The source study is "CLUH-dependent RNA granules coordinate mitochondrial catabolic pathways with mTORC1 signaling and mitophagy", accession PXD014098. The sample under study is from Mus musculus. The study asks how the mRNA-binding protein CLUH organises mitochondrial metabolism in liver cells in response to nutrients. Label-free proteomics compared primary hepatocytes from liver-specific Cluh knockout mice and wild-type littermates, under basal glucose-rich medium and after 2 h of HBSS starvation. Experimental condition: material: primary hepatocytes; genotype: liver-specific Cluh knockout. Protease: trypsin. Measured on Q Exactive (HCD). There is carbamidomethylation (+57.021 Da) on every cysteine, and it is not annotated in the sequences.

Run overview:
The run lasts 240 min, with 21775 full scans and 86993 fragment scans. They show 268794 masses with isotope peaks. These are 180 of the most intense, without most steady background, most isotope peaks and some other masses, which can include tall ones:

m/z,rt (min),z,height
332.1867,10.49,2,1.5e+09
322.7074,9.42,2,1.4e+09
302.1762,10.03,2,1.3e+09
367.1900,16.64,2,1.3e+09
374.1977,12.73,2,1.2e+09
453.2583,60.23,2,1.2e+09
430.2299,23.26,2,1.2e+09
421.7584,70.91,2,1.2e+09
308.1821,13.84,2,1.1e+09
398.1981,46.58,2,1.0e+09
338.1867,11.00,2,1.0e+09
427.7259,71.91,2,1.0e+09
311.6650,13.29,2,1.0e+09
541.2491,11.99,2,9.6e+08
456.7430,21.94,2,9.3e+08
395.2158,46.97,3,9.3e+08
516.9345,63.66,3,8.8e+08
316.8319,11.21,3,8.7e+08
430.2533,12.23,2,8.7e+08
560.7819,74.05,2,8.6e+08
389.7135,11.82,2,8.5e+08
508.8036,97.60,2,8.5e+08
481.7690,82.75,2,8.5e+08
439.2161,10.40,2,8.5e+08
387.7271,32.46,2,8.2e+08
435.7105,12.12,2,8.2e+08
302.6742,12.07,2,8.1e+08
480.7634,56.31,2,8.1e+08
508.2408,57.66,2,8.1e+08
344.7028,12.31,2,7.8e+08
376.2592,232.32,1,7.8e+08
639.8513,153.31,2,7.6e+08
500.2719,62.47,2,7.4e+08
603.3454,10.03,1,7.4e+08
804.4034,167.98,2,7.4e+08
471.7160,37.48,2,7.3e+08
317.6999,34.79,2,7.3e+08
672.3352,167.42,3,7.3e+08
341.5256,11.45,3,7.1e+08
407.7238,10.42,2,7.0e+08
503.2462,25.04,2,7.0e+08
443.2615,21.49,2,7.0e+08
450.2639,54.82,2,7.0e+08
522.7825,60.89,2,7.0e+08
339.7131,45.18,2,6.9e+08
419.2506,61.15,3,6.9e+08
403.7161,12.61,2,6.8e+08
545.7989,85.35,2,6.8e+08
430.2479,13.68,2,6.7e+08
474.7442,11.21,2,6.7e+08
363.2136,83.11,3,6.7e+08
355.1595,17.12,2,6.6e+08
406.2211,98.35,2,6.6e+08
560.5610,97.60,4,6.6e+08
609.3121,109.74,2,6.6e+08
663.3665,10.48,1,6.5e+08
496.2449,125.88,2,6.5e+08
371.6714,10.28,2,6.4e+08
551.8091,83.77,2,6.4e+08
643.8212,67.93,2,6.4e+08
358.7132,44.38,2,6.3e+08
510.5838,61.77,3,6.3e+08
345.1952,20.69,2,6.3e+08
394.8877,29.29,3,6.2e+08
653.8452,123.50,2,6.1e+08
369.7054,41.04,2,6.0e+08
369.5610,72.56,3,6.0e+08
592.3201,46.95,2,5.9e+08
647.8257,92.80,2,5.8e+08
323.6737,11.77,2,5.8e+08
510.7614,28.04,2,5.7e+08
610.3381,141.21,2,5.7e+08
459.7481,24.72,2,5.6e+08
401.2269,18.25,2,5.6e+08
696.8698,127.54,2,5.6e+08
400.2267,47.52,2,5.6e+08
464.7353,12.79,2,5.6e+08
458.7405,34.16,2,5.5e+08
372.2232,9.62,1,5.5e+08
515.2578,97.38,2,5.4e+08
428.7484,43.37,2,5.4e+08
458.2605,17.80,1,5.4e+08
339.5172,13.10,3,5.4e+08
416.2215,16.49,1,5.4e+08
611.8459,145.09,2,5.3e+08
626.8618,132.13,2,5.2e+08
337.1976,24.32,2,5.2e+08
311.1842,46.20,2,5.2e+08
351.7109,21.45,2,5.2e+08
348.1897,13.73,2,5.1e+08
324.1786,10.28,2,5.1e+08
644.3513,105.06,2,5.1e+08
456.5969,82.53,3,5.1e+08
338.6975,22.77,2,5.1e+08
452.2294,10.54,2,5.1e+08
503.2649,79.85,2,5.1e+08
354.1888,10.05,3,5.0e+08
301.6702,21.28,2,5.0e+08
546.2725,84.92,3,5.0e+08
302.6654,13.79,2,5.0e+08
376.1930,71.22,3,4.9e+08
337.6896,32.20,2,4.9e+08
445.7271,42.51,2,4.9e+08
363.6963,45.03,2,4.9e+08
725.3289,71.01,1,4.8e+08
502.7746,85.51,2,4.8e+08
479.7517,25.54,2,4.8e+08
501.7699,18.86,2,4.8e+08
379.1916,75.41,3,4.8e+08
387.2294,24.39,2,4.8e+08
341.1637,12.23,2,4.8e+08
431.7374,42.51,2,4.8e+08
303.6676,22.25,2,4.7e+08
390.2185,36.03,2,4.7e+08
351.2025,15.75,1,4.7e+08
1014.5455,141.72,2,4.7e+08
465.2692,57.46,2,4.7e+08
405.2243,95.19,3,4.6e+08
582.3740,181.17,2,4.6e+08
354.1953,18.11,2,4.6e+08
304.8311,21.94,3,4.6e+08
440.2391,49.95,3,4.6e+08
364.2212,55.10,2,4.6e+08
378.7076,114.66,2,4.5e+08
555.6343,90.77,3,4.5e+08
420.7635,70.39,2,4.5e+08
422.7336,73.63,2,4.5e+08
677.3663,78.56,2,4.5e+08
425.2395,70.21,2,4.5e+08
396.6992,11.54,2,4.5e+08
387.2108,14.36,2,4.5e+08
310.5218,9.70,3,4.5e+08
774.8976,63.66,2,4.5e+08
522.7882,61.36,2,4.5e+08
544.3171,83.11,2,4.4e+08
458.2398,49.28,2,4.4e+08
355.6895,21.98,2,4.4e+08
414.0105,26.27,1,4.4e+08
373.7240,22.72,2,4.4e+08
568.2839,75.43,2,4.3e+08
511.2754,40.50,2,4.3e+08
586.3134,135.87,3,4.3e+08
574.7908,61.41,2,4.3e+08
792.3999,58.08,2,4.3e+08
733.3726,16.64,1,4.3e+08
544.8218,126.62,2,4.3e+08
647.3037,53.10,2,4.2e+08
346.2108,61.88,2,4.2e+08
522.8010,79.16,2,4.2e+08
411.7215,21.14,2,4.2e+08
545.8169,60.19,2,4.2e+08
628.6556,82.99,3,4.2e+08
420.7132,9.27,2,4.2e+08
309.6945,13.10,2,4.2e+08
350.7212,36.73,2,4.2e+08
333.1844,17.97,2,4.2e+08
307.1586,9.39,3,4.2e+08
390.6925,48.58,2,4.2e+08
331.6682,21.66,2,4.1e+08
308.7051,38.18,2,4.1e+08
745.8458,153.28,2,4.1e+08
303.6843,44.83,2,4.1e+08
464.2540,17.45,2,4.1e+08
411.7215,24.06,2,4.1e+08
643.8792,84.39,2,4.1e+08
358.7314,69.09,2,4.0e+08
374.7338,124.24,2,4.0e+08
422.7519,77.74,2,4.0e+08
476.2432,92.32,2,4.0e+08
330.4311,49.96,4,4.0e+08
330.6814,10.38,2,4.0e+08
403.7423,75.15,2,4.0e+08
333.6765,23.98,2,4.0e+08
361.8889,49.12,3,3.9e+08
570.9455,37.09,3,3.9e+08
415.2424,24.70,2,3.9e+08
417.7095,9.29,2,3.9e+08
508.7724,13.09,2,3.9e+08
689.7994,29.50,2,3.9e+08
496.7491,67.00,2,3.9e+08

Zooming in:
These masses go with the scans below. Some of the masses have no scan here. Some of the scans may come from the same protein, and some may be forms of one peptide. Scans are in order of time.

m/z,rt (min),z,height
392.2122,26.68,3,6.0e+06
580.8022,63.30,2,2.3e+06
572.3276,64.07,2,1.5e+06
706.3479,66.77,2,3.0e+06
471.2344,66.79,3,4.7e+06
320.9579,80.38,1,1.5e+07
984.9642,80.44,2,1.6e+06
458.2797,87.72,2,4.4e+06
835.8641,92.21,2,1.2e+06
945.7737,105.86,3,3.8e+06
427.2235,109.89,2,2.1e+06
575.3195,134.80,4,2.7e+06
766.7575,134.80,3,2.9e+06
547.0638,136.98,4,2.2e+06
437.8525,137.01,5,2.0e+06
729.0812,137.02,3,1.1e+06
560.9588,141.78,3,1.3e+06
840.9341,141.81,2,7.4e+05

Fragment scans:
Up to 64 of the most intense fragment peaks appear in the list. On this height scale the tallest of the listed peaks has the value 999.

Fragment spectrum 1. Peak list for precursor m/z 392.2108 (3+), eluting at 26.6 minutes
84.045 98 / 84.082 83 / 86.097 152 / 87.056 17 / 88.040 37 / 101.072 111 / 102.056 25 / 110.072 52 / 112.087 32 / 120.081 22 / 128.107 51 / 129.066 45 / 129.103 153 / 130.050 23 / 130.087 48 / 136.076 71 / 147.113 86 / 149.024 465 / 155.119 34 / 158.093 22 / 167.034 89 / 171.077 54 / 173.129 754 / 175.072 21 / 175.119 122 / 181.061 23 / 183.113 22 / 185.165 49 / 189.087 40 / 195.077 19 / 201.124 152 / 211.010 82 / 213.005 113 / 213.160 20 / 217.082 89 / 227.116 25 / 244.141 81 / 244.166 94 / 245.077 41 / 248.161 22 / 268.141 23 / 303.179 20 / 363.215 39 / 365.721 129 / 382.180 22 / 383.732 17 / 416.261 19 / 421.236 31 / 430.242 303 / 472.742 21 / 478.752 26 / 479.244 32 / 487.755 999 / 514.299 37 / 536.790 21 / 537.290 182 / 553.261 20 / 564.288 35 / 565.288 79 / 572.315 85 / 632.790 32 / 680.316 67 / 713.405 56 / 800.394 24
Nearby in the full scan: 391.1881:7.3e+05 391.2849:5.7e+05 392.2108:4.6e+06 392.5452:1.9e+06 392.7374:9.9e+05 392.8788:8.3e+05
Candidates, best first:
1. TVDESARIQR, secure, 99%
From: Protein PALS2 (Pals2, Q9JLB0)
Fragment ions: 175.119 = y1, 303.179 = y2, 416.261 = y3, 365.721 = y6^2+, 430.242 = y7^2+, 487.755 = y8^2+, 537.290 = y9^2+, 201.124 = b2, 158.093 = y1-NH3, 713.405 = y6-NH3, 421.236 = y7-H2O^2+, 478.752 = y8-H2O^2+, 479.244 = y8-NH3^2+, 183.113 = b2-H2O, 173.129 = a2, 189.087 = int ES-CO, 217.082 = int ES, 245.077 = int DE, 84.045 = E-H2O immonium, 86.097 = L/I immonium, 88.040 = D immonium, 101.072 = Q immonium, 102.056 = E immonium, 112.087 = R-NH3 immonium

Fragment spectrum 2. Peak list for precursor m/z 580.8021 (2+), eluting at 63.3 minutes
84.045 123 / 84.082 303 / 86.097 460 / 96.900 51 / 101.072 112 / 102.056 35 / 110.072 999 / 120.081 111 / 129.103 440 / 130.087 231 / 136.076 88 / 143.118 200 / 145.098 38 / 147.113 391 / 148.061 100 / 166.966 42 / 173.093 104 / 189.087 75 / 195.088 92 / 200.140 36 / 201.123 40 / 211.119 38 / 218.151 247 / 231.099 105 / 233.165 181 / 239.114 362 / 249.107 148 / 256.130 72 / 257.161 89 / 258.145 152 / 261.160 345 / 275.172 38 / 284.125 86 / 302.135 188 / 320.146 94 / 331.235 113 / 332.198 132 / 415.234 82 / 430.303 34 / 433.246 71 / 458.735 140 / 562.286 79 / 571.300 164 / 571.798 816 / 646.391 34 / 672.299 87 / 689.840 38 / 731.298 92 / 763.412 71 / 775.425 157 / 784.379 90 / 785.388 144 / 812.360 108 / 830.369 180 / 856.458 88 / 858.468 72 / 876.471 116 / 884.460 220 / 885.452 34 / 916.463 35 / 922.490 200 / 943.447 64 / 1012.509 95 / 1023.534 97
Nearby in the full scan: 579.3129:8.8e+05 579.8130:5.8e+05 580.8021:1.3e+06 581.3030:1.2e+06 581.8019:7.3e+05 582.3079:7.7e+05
Candidates, best first:
1. HTFSEEVLAK, secure, 99%
From: Pentatricopeptide repeat-containing protein 2, mitochondrial (Ptcd2, Q8R3K3)
Fragment ions: 147.113 = y1, 218.151 = y2, 331.235 = y3, 430.303 = y4, 775.425 = y7, 922.490 = y8, 1023.534 = y9, 239.114 = b2, 731.298 = b6, 830.369 = b7, 943.447 = b8, 129.103 = y1-H2O, 130.087 = y1-NH3, 200.140 = y2-H2O, 201.123 = y2-NH3, 812.360 = b7-H2O, 211.119 = a2, 571.798 = parent-H2O^2+, 84.045 = E-H2O immonium, 84.082 = K-NH3 immonium, 86.097 = L/I immonium, 102.056 = E immonium, 110.072 = H immonium, 120.081 = F immonium

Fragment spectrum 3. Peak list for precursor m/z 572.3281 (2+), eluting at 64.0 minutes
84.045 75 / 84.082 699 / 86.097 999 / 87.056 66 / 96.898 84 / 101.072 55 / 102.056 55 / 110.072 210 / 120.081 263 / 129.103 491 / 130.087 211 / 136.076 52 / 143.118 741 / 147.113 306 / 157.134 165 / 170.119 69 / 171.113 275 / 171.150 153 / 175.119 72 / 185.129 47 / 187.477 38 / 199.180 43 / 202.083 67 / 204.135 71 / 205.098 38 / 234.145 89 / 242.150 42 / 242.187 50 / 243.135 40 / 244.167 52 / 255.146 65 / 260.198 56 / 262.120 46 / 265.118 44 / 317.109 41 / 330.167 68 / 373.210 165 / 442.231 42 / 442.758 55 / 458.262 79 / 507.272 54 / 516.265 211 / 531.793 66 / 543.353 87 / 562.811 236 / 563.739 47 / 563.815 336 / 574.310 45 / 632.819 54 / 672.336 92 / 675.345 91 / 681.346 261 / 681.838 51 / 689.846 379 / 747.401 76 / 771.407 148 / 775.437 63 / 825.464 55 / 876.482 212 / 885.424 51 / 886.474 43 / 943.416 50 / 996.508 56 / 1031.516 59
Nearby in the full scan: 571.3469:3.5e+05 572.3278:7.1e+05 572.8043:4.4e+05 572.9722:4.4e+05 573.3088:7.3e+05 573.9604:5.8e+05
Candidates, best first: no peptide assigned

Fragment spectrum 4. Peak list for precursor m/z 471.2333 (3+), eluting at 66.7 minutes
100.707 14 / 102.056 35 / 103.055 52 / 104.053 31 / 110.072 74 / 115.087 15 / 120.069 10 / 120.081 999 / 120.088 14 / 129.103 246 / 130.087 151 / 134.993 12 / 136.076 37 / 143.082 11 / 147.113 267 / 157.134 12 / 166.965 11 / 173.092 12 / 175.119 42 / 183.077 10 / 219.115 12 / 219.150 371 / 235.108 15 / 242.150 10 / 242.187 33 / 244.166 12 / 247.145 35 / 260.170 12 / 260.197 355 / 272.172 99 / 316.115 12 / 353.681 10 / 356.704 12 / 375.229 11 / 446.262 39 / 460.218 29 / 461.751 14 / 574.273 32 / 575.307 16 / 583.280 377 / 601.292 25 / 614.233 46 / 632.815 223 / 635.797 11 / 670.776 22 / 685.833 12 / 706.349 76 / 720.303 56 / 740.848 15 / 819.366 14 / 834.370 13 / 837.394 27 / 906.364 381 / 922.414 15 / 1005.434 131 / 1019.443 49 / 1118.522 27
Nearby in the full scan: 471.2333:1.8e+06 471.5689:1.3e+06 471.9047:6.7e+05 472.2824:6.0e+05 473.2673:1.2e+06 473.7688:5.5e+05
Candidates, best first:
1. FVSRSEMEADIK, secure, 99%
From: Protein PALS2 (Pals2, Q9JLB0)
Fragment ions: 147.113 = y1, 260.197 = y2, 446.262 = y4, 575.307 = y5, 922.414 = y8, 583.280 = y10^2+, 632.815 = y11^2+, 247.145 = b2, 706.349 = b6, 353.681 = b6^2+, 837.394 = b7, 129.103 = y1-H2O, 130.087 = y1-NH3, 242.187 = y2-H2O, 574.273 = y10-H2O^2+, 219.150 = a2, 316.115 = int EAD, 460.218 = int SRSE, 102.056 = E immonium, 104.053 = M immonium, 120.081 = F immonium

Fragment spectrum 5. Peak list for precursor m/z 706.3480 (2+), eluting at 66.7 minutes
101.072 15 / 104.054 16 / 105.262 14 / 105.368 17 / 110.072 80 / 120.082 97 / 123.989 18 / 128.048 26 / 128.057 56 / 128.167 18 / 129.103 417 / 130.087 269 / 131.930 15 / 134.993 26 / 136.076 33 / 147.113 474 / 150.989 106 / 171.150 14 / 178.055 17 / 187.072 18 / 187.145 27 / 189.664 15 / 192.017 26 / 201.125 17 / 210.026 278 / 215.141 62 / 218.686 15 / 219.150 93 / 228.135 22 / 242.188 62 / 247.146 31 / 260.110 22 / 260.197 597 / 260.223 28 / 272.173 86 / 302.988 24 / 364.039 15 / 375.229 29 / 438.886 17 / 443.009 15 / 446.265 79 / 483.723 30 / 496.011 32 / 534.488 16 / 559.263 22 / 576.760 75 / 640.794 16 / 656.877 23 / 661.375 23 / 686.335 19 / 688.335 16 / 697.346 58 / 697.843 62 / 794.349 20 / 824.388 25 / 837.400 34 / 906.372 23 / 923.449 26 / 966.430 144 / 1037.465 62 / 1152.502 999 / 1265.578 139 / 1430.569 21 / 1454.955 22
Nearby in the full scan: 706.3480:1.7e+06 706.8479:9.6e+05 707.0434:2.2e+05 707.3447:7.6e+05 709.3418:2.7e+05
The same neutral mass as scan 4, in a different charge state and at about the same time. Shared peaks include that scan's b2, b7, y1, y2 and y4.
Candidates, best first:
1. FVSRSEMEADIK, secure, 99%
From: Protein PALS2 (Pals2, Q9JLB0)
Fragment ions: 147.113 = y1, 260.197 = y2, 375.229 = y3, 446.265 = y4, 247.146 = b2, 837.400 = b7, 966.430 = b8, 483.723 = b8^2+, 1037.465 = b9, 1152.502 = b10, 576.760 = b10^2+, 1265.578 = b11, 129.103 = y1-H2O, 130.087 = y1-NH3, 242.188 = y2-H2O, 688.335 = b6-H2O, 219.150 = a2, 697.346 = parent-H2O^2+, 697.843 = parent-NH3^2+, 187.072 = int AD, 104.054 = M immonium, 120.082 = F immonium

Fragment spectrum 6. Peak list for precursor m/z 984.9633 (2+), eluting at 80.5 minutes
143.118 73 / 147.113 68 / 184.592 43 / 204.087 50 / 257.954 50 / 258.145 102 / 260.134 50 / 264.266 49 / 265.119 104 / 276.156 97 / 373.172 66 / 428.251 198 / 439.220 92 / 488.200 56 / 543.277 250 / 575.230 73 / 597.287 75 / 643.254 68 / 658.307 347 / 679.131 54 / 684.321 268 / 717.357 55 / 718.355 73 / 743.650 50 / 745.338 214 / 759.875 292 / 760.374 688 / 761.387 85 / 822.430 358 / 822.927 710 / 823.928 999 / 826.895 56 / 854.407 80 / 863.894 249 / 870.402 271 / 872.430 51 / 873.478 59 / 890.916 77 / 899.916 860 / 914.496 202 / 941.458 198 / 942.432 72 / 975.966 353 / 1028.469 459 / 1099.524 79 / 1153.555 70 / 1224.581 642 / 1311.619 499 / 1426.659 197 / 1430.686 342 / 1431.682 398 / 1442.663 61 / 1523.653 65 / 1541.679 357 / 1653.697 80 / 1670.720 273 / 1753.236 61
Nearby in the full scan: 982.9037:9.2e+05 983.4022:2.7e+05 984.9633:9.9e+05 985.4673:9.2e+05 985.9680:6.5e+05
Candidates, best first:
1. AVKEDDSPVGTWSGTYEK, secure, 99%
From: Placenta-expressed transcript 1 protein (Plet1, Q8VEN2)
Fragment ions: 147.113 = y1, 276.156 = y2, 439.220 = y3, 597.287 = y5, 684.321 = y6, 870.402 = y7, 1028.469 = y9, 1224.581 = y11, 1311.619 = y12, 1426.659 = y13, 1541.679 = y14, 1670.720 = y15, 899.916 = y16^2+, 428.251 = b4, 543.277 = b5, 658.307 = b6, 745.338 = b7, 941.458 = b9, 1099.524 = b11, 258.145 = y2-H2O, 1523.653 = y14-H2O, 1653.697 = y15-NH3, 890.916 = y16-H2O^2+, 143.118 = a2, 975.966 = parent-H2O^2+, 265.119 = int TY, 373.172 = int KED, 488.200 = int KEDD

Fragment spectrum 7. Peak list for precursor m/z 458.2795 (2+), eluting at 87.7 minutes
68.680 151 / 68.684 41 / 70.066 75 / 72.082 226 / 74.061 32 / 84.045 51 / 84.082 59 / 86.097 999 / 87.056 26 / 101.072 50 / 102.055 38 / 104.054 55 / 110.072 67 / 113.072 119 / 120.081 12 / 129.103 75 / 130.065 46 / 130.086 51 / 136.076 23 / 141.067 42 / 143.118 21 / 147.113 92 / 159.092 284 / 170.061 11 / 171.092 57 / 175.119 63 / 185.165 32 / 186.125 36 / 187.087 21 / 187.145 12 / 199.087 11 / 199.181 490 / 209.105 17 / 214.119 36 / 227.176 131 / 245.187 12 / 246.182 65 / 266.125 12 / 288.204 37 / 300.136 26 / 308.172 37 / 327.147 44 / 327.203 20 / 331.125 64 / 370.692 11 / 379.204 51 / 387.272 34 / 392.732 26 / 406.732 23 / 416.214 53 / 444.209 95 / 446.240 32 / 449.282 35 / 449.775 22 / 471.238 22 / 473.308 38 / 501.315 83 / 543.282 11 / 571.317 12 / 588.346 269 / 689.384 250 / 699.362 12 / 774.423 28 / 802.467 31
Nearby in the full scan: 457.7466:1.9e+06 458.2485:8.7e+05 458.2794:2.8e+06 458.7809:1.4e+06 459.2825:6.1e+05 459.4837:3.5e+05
Candidates, best first:
1. LLTDNIVK, secure, 98%
From: Pentatricopeptide repeat-containing protein 2, mitochondrial (Ptcd2, Q8R3K3)
Fragment ions: 147.113 = y1, 246.182 = y2, 473.308 = y4, 689.384 = y6, 802.467 = y7, 227.176 = b2, 129.103 = y1-H2O, 130.086 = y1-NH3, 392.732 = y7-H2O^2+, 199.181 = a2, 327.203 = int NIV, 331.125 = int TDN, 444.209 = int LTDN, 72.082 = V immonium, 74.061 = T immonium, 84.082 = K-NH3 immonium, 86.097 = L/I immonium, 87.056 = N immonium

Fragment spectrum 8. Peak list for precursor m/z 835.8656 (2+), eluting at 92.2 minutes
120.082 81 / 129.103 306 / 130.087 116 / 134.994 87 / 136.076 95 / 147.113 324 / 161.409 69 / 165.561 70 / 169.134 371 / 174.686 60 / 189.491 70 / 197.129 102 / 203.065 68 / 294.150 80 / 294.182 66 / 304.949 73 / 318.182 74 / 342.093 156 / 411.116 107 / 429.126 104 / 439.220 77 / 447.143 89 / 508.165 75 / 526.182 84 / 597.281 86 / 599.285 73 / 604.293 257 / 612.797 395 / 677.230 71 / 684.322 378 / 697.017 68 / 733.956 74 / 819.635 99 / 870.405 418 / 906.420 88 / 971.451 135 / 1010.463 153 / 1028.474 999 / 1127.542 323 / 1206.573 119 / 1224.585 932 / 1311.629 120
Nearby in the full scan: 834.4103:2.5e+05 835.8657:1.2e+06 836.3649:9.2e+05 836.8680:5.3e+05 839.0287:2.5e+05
Relative to scan 6, this peptide measures about 298.20 Da lighter. The peaks in common include scan 6's y1, y3, y5, y6, y7, y9, y11 and y12. Shifted by that mass: scan 6's b7 to 447.143 (b4 here).
Candidates, best first:
1. EDDSPVGTWSGTYEK, secure, 99%
From: Placenta-expressed transcript 1 protein (Plet1, Q8VEN2)
Fragment ions: 147.113 = y1, 439.220 = y3, 597.281 = y5, 684.322 = y6, 870.405 = y7, 971.451 = y8, 1028.474 = y9, 1127.542 = y10, 1224.585 = y11, 612.797 = y11^2+, 1311.629 = y12, 447.143 = b4, 129.103 = y1-H2O, 130.087 = y1-NH3, 1010.463 = y9-H2O, 1206.573 = y11-H2O, 604.293 = y11-NH3^2+, 342.093 = b3-H2O, 429.126 = b4-H2O, 526.182 = b5-H2O, 169.134 = int PV-CO, 197.129 = int PV, 203.065 = int DS, 136.076 = Y immonium

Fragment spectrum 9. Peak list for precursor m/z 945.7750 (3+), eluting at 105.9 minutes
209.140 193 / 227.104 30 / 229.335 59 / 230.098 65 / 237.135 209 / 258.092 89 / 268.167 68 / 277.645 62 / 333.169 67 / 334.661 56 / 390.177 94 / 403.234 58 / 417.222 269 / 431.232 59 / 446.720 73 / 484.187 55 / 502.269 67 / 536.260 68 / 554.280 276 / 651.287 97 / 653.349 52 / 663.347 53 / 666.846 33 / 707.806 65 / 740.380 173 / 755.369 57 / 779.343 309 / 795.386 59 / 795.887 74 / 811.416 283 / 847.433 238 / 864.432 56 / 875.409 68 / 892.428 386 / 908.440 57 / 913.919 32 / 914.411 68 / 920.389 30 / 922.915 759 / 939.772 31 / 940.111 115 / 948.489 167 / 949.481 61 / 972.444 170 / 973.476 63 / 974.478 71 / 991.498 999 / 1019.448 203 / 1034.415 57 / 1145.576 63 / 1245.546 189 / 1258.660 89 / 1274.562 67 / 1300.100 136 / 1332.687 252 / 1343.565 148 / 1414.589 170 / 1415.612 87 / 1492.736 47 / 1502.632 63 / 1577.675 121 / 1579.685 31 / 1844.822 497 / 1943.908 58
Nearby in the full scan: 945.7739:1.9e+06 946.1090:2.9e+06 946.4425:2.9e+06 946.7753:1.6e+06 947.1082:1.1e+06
Candidates, best first: no peptide assigned

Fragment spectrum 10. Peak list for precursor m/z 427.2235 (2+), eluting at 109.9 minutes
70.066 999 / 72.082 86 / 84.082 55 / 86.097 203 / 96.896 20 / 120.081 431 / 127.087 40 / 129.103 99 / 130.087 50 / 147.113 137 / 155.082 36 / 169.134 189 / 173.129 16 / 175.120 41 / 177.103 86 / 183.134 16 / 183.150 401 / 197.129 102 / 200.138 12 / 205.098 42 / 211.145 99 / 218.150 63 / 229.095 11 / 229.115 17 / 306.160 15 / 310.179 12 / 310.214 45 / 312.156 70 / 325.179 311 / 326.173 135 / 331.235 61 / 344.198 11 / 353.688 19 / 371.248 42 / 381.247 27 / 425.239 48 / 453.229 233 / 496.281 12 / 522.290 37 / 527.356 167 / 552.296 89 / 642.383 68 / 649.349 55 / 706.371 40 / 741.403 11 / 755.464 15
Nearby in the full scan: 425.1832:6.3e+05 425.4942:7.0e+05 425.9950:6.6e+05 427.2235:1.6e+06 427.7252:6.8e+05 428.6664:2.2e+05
Candidates, best first:
1. FGPVFMR, secure, 99%
From: Pentatricopeptide repeat-containing protein 2, mitochondrial (Ptcd2, Q8R3K3)
Fragment ions: 175.120 = y1, 306.160 = y2, 453.229 = y3, 552.296 = y4, 649.349 = y5, 325.179 = y5^2+, 706.371 = y6, 353.688 = y6^2+, 205.098 = b2, 177.103 = a2, 127.087 = int GP-CO, 155.082 = int GP, 169.134 = int PV-CO, 197.129 = int PV, 344.198 = int PVF, 70.066 = P immonium, 72.082 = V immonium, 120.081 = F immonium

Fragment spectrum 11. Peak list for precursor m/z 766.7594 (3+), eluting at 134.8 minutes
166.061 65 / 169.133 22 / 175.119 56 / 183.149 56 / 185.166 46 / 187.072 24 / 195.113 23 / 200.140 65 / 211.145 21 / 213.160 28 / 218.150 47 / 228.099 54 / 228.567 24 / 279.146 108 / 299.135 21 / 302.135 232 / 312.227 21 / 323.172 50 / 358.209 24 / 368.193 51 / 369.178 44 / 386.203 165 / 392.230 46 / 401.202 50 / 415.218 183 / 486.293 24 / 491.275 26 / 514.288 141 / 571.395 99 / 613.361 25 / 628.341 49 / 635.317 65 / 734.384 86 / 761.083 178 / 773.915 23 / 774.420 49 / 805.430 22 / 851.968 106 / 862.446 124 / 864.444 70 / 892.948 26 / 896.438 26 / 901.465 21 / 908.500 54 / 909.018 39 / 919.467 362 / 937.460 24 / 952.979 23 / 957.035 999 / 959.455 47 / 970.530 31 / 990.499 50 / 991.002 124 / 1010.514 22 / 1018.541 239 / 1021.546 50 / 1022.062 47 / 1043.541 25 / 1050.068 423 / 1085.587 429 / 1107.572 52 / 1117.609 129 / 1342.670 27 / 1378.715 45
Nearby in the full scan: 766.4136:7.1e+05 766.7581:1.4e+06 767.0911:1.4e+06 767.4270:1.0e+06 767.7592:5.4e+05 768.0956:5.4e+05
Candidates, best first:
1. KAGEPLGVTFRVENNDLVIAR, secure, 99%
From: Protein PALS2 (Pals2, Q9JLB0)
Fragment ions: 175.119 = y1, 571.395 = y5, 1043.541 = y9, 773.915 = y13^2+, 851.968 = y15^2+, 908.500 = y16^2+, 957.035 = y17^2+, 1021.546 = y18^2+, 1050.068 = y19^2+, 1085.587 = y20^2+, 200.140 = b2, 386.203 = b4, 864.444 = b16^2+, 970.530 = b18^2+, 368.193 = b4-H2O, 369.178 = b4-NH3, 1018.541 = b19-NH3^2+, 358.209 = a4, 761.083 = parent-NH3^3+, 183.149 = int PL-CO, 185.166 = int LV-CO, 187.072 = int GE, 211.145 = int PL, 213.160 = int LV

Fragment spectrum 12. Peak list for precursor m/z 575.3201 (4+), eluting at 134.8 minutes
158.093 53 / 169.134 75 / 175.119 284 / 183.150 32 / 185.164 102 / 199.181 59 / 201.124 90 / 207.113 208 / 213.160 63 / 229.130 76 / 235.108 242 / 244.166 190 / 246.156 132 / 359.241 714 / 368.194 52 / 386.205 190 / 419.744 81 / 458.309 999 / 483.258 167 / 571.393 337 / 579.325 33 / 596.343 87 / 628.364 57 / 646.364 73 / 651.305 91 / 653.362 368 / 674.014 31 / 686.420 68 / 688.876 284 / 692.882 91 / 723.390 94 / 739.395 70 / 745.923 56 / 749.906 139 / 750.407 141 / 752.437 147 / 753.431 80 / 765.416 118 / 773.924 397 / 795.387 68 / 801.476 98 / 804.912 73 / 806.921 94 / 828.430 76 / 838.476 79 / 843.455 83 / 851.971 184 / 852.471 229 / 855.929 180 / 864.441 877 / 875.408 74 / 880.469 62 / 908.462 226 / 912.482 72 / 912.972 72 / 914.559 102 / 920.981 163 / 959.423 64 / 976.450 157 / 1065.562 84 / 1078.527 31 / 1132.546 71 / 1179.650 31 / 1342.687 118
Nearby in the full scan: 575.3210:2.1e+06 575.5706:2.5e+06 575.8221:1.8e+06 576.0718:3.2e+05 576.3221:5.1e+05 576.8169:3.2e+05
The same neutral mass as scan 11, in a different charge state and at about the same time. The peaks in common include scan 11's b4, b16^2+, y1, y5, y13^2+ and y15^2+.
Candidates, best first:
1. KAGEPLGVTFRVENNDLVIAR, secure, 99%
From: Protein PALS2 (Pals2, Q9JLB0)
Fragment ions: 175.119 = y1, 246.156 = y2, 359.241 = y3, 458.309 = y4, 571.393 = y5, 686.420 = y6, 773.924 = y13^2+, 851.971 = y15^2+, 386.205 = b4, 483.258 = b5, 596.343 = b6, 653.362 = b7, 752.437 = b8, 628.364 = b12^2+, 692.882 = b13^2+, 749.906 = b14^2+, 806.921 = b15^2+, 864.441 = b16^2+, 920.981 = b17^2+, 158.093 = y1-NH3, 229.130 = y2-NH3, 765.416 = y13-NH3^2+, 843.455 = y15-NH3^2+, 368.194 = b4-H2O, 855.929 = b16-NH3^2+, 185.164 = int LV-CO, 201.124 = int VT, 213.160 = int LV, 750.407 = b14^2+ iso1, 852.471 = y15^2+ iso1

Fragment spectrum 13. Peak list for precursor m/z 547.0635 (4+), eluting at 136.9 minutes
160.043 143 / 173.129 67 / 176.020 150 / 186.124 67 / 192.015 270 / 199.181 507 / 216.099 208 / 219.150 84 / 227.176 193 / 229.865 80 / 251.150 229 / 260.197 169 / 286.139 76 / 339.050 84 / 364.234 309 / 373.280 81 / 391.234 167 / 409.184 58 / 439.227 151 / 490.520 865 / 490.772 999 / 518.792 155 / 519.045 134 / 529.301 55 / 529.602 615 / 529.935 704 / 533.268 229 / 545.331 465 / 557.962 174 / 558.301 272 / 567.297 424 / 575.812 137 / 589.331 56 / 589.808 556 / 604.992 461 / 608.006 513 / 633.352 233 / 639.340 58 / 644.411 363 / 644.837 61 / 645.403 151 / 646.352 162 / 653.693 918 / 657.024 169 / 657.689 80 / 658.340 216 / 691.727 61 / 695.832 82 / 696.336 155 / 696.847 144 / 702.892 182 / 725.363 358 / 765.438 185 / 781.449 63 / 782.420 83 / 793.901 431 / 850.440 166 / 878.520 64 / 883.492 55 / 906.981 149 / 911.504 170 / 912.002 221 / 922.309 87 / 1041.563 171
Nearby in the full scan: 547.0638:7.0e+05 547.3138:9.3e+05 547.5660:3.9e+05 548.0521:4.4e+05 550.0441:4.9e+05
Candidates, best first:
1. ILHGGMIDRQGLLHVGDIIK, probable, 90%
From: Protein PALS2 (Pals2, Q9JLB0)
Fragment ions: 260.197 = y2, 373.280 = y3, 545.331 = y5, 781.449 = y7, 391.234 = y7^2+, 911.504 = y17^2+, 608.006 = y17^3+, 653.693 = y18^3+, 490.520 = y18^4+, 518.792 = y19^4+, 227.176 = b2, 364.234 = b3, 589.808 = b11^2+, 646.352 = b12^2+, 702.892 = b13^2+, 906.981 = b17^2+, 604.992 = b17^3+, 199.181 = a2, 286.139 = int GDI, 409.184 = int HVGD, 490.772 = y18^4+ iso1, 519.045 = y19^4+ iso1, 912.002 = y17^2+ iso1

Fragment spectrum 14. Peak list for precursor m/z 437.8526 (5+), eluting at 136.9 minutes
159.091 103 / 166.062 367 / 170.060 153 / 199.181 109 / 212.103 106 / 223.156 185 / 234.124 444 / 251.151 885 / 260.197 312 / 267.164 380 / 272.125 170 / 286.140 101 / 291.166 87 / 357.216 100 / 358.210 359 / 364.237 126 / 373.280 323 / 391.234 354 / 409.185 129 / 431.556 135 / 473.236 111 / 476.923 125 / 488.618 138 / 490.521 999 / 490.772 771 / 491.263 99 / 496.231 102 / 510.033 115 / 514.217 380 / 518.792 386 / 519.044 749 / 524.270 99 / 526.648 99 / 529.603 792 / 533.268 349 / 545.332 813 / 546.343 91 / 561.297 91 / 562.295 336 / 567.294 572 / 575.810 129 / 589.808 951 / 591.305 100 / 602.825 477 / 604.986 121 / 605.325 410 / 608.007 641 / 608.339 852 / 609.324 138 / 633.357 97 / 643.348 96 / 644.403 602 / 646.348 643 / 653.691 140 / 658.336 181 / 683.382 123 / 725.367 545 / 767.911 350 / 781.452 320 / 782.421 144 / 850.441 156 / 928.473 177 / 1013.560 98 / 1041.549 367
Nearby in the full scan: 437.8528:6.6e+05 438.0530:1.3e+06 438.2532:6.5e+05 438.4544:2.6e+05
Same neutral mass as scan 13, in a different charge state and at about the same time. Shared peaks include that scan's b17^3+, y2, y3, y5, y7, y7^2+, y17^3+ and y18^3+.
Candidates, best first:
1. ILHGGMIDRQGLLHVGDIIK, secure, 99%
From: Protein PALS2 (Pals2, Q9JLB0)
Fragment ions: 260.197 = y2, 373.280 = y3, 545.332 = y5, 644.403 = y6, 781.452 = y7, 391.234 = y7^2+, 488.618 = y13^3+, 608.007 = y17^3+, 653.691 = y18^3+, 364.237 = b3, 609.324 = b6, 561.297 = b10^2+, 589.808 = b11^2+, 646.348 = b12^2+, 604.986 = b17^3+, 591.305 = b6-H2O, 199.181 = a2, 272.125 = int VGD, 286.140 = int GDI, 409.185 = int HVGD, 608.339 = y17^3+ iso1

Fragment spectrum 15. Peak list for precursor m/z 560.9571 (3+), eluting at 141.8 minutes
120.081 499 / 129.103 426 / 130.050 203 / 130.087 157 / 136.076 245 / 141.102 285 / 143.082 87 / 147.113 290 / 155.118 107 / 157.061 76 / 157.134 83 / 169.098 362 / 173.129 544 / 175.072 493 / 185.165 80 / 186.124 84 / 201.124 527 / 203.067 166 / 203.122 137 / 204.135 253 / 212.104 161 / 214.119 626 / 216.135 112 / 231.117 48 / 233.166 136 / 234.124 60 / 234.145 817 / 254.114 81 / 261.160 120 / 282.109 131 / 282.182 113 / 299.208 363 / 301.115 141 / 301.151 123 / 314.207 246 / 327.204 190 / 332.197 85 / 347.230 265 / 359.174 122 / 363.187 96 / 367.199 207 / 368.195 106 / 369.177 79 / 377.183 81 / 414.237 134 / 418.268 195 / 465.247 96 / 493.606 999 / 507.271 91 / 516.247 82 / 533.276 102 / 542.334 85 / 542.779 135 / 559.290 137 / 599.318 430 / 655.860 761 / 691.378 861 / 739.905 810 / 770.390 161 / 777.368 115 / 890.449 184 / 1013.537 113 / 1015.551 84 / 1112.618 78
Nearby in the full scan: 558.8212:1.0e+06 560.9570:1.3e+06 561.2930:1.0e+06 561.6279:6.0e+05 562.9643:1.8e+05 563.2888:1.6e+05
Candidates, best first:
1. DSPALIARFDEVYGK, secure, 99%
From: Pentatricopeptide repeat-containing protein 2, mitochondrial (Ptcd2, Q8R3K3)
Fragment ions: 147.113 = y1, 204.135 = y2, 367.199 = y3, 542.779 = y9^2+, 599.318 = y10^2+, 655.860 = y11^2+, 691.378 = y12^2+, 739.905 = y13^2+, 493.606 = y13^3+, 203.067 = b2, 129.103 = y1-H2O, 130.087 = y1-NH3, 186.124 = y2-H2O, 282.109 = b3-H2O, 175.072 = a2, 282.182 = int PAL, 120.081 = F immonium, 136.076 = Y immonium

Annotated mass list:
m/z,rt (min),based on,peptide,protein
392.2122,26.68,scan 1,TVDESARIQR,Pals2
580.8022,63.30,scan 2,HTFSEEVLAK,Ptcd2
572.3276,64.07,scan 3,unassigned,-
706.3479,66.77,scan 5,FVSRSEMEADIK,Pals2
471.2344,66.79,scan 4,FVSRSEMEADIK,Pals2
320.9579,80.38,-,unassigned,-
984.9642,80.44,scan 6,AVKEDDSPVGTWSGTYEK,Plet1
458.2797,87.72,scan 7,LLTDNIVK,Ptcd2
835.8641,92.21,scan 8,EDDSPVGTWSGTYEK,Plet1
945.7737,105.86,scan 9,unassigned,-
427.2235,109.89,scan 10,FGPVFMR,Ptcd2
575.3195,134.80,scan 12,KAGEPLGVTFRVENNDLVIAR,Pals2
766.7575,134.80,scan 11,KAGEPLGVTFRVENNDLVIAR,Pals2
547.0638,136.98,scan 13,ILHGGMIDRQGLLHVGDIIK,Pals2
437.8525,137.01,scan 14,ILHGGMIDRQGLLHVGDIIK,Pals2
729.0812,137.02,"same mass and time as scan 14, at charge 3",ILHGGMIDRQGLLHVGDIIK,Pals2
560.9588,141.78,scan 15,DSPALIARFDEVYGK,Ptcd2
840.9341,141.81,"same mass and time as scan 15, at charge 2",DSPALIARFDEVYGK,Ptcd2

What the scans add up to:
- Scans 1, 4, 5, 11, 12, 13 and 14: 4 peptides of Protein PALS2 (Pals2, Q9JLB0). These scans cover residues 135-175, 402-413 and 502-511 of its 553 residues.
- Scans 2, 7, 10 and 15: 4 peptides of Pentatricopeptide repeat-containing protein 2, mitochondrial (Ptcd2, Q8R3K3). These scans cover residues 40-47, 125-131, 301-310 and 317-331 of its 381 residues.
- Scans 6 and 8: 2 peptides of Placenta-expressed transcript 1 protein (Plet1, Q8VEN2). These scans cover residues 77-94 of its 237 residues.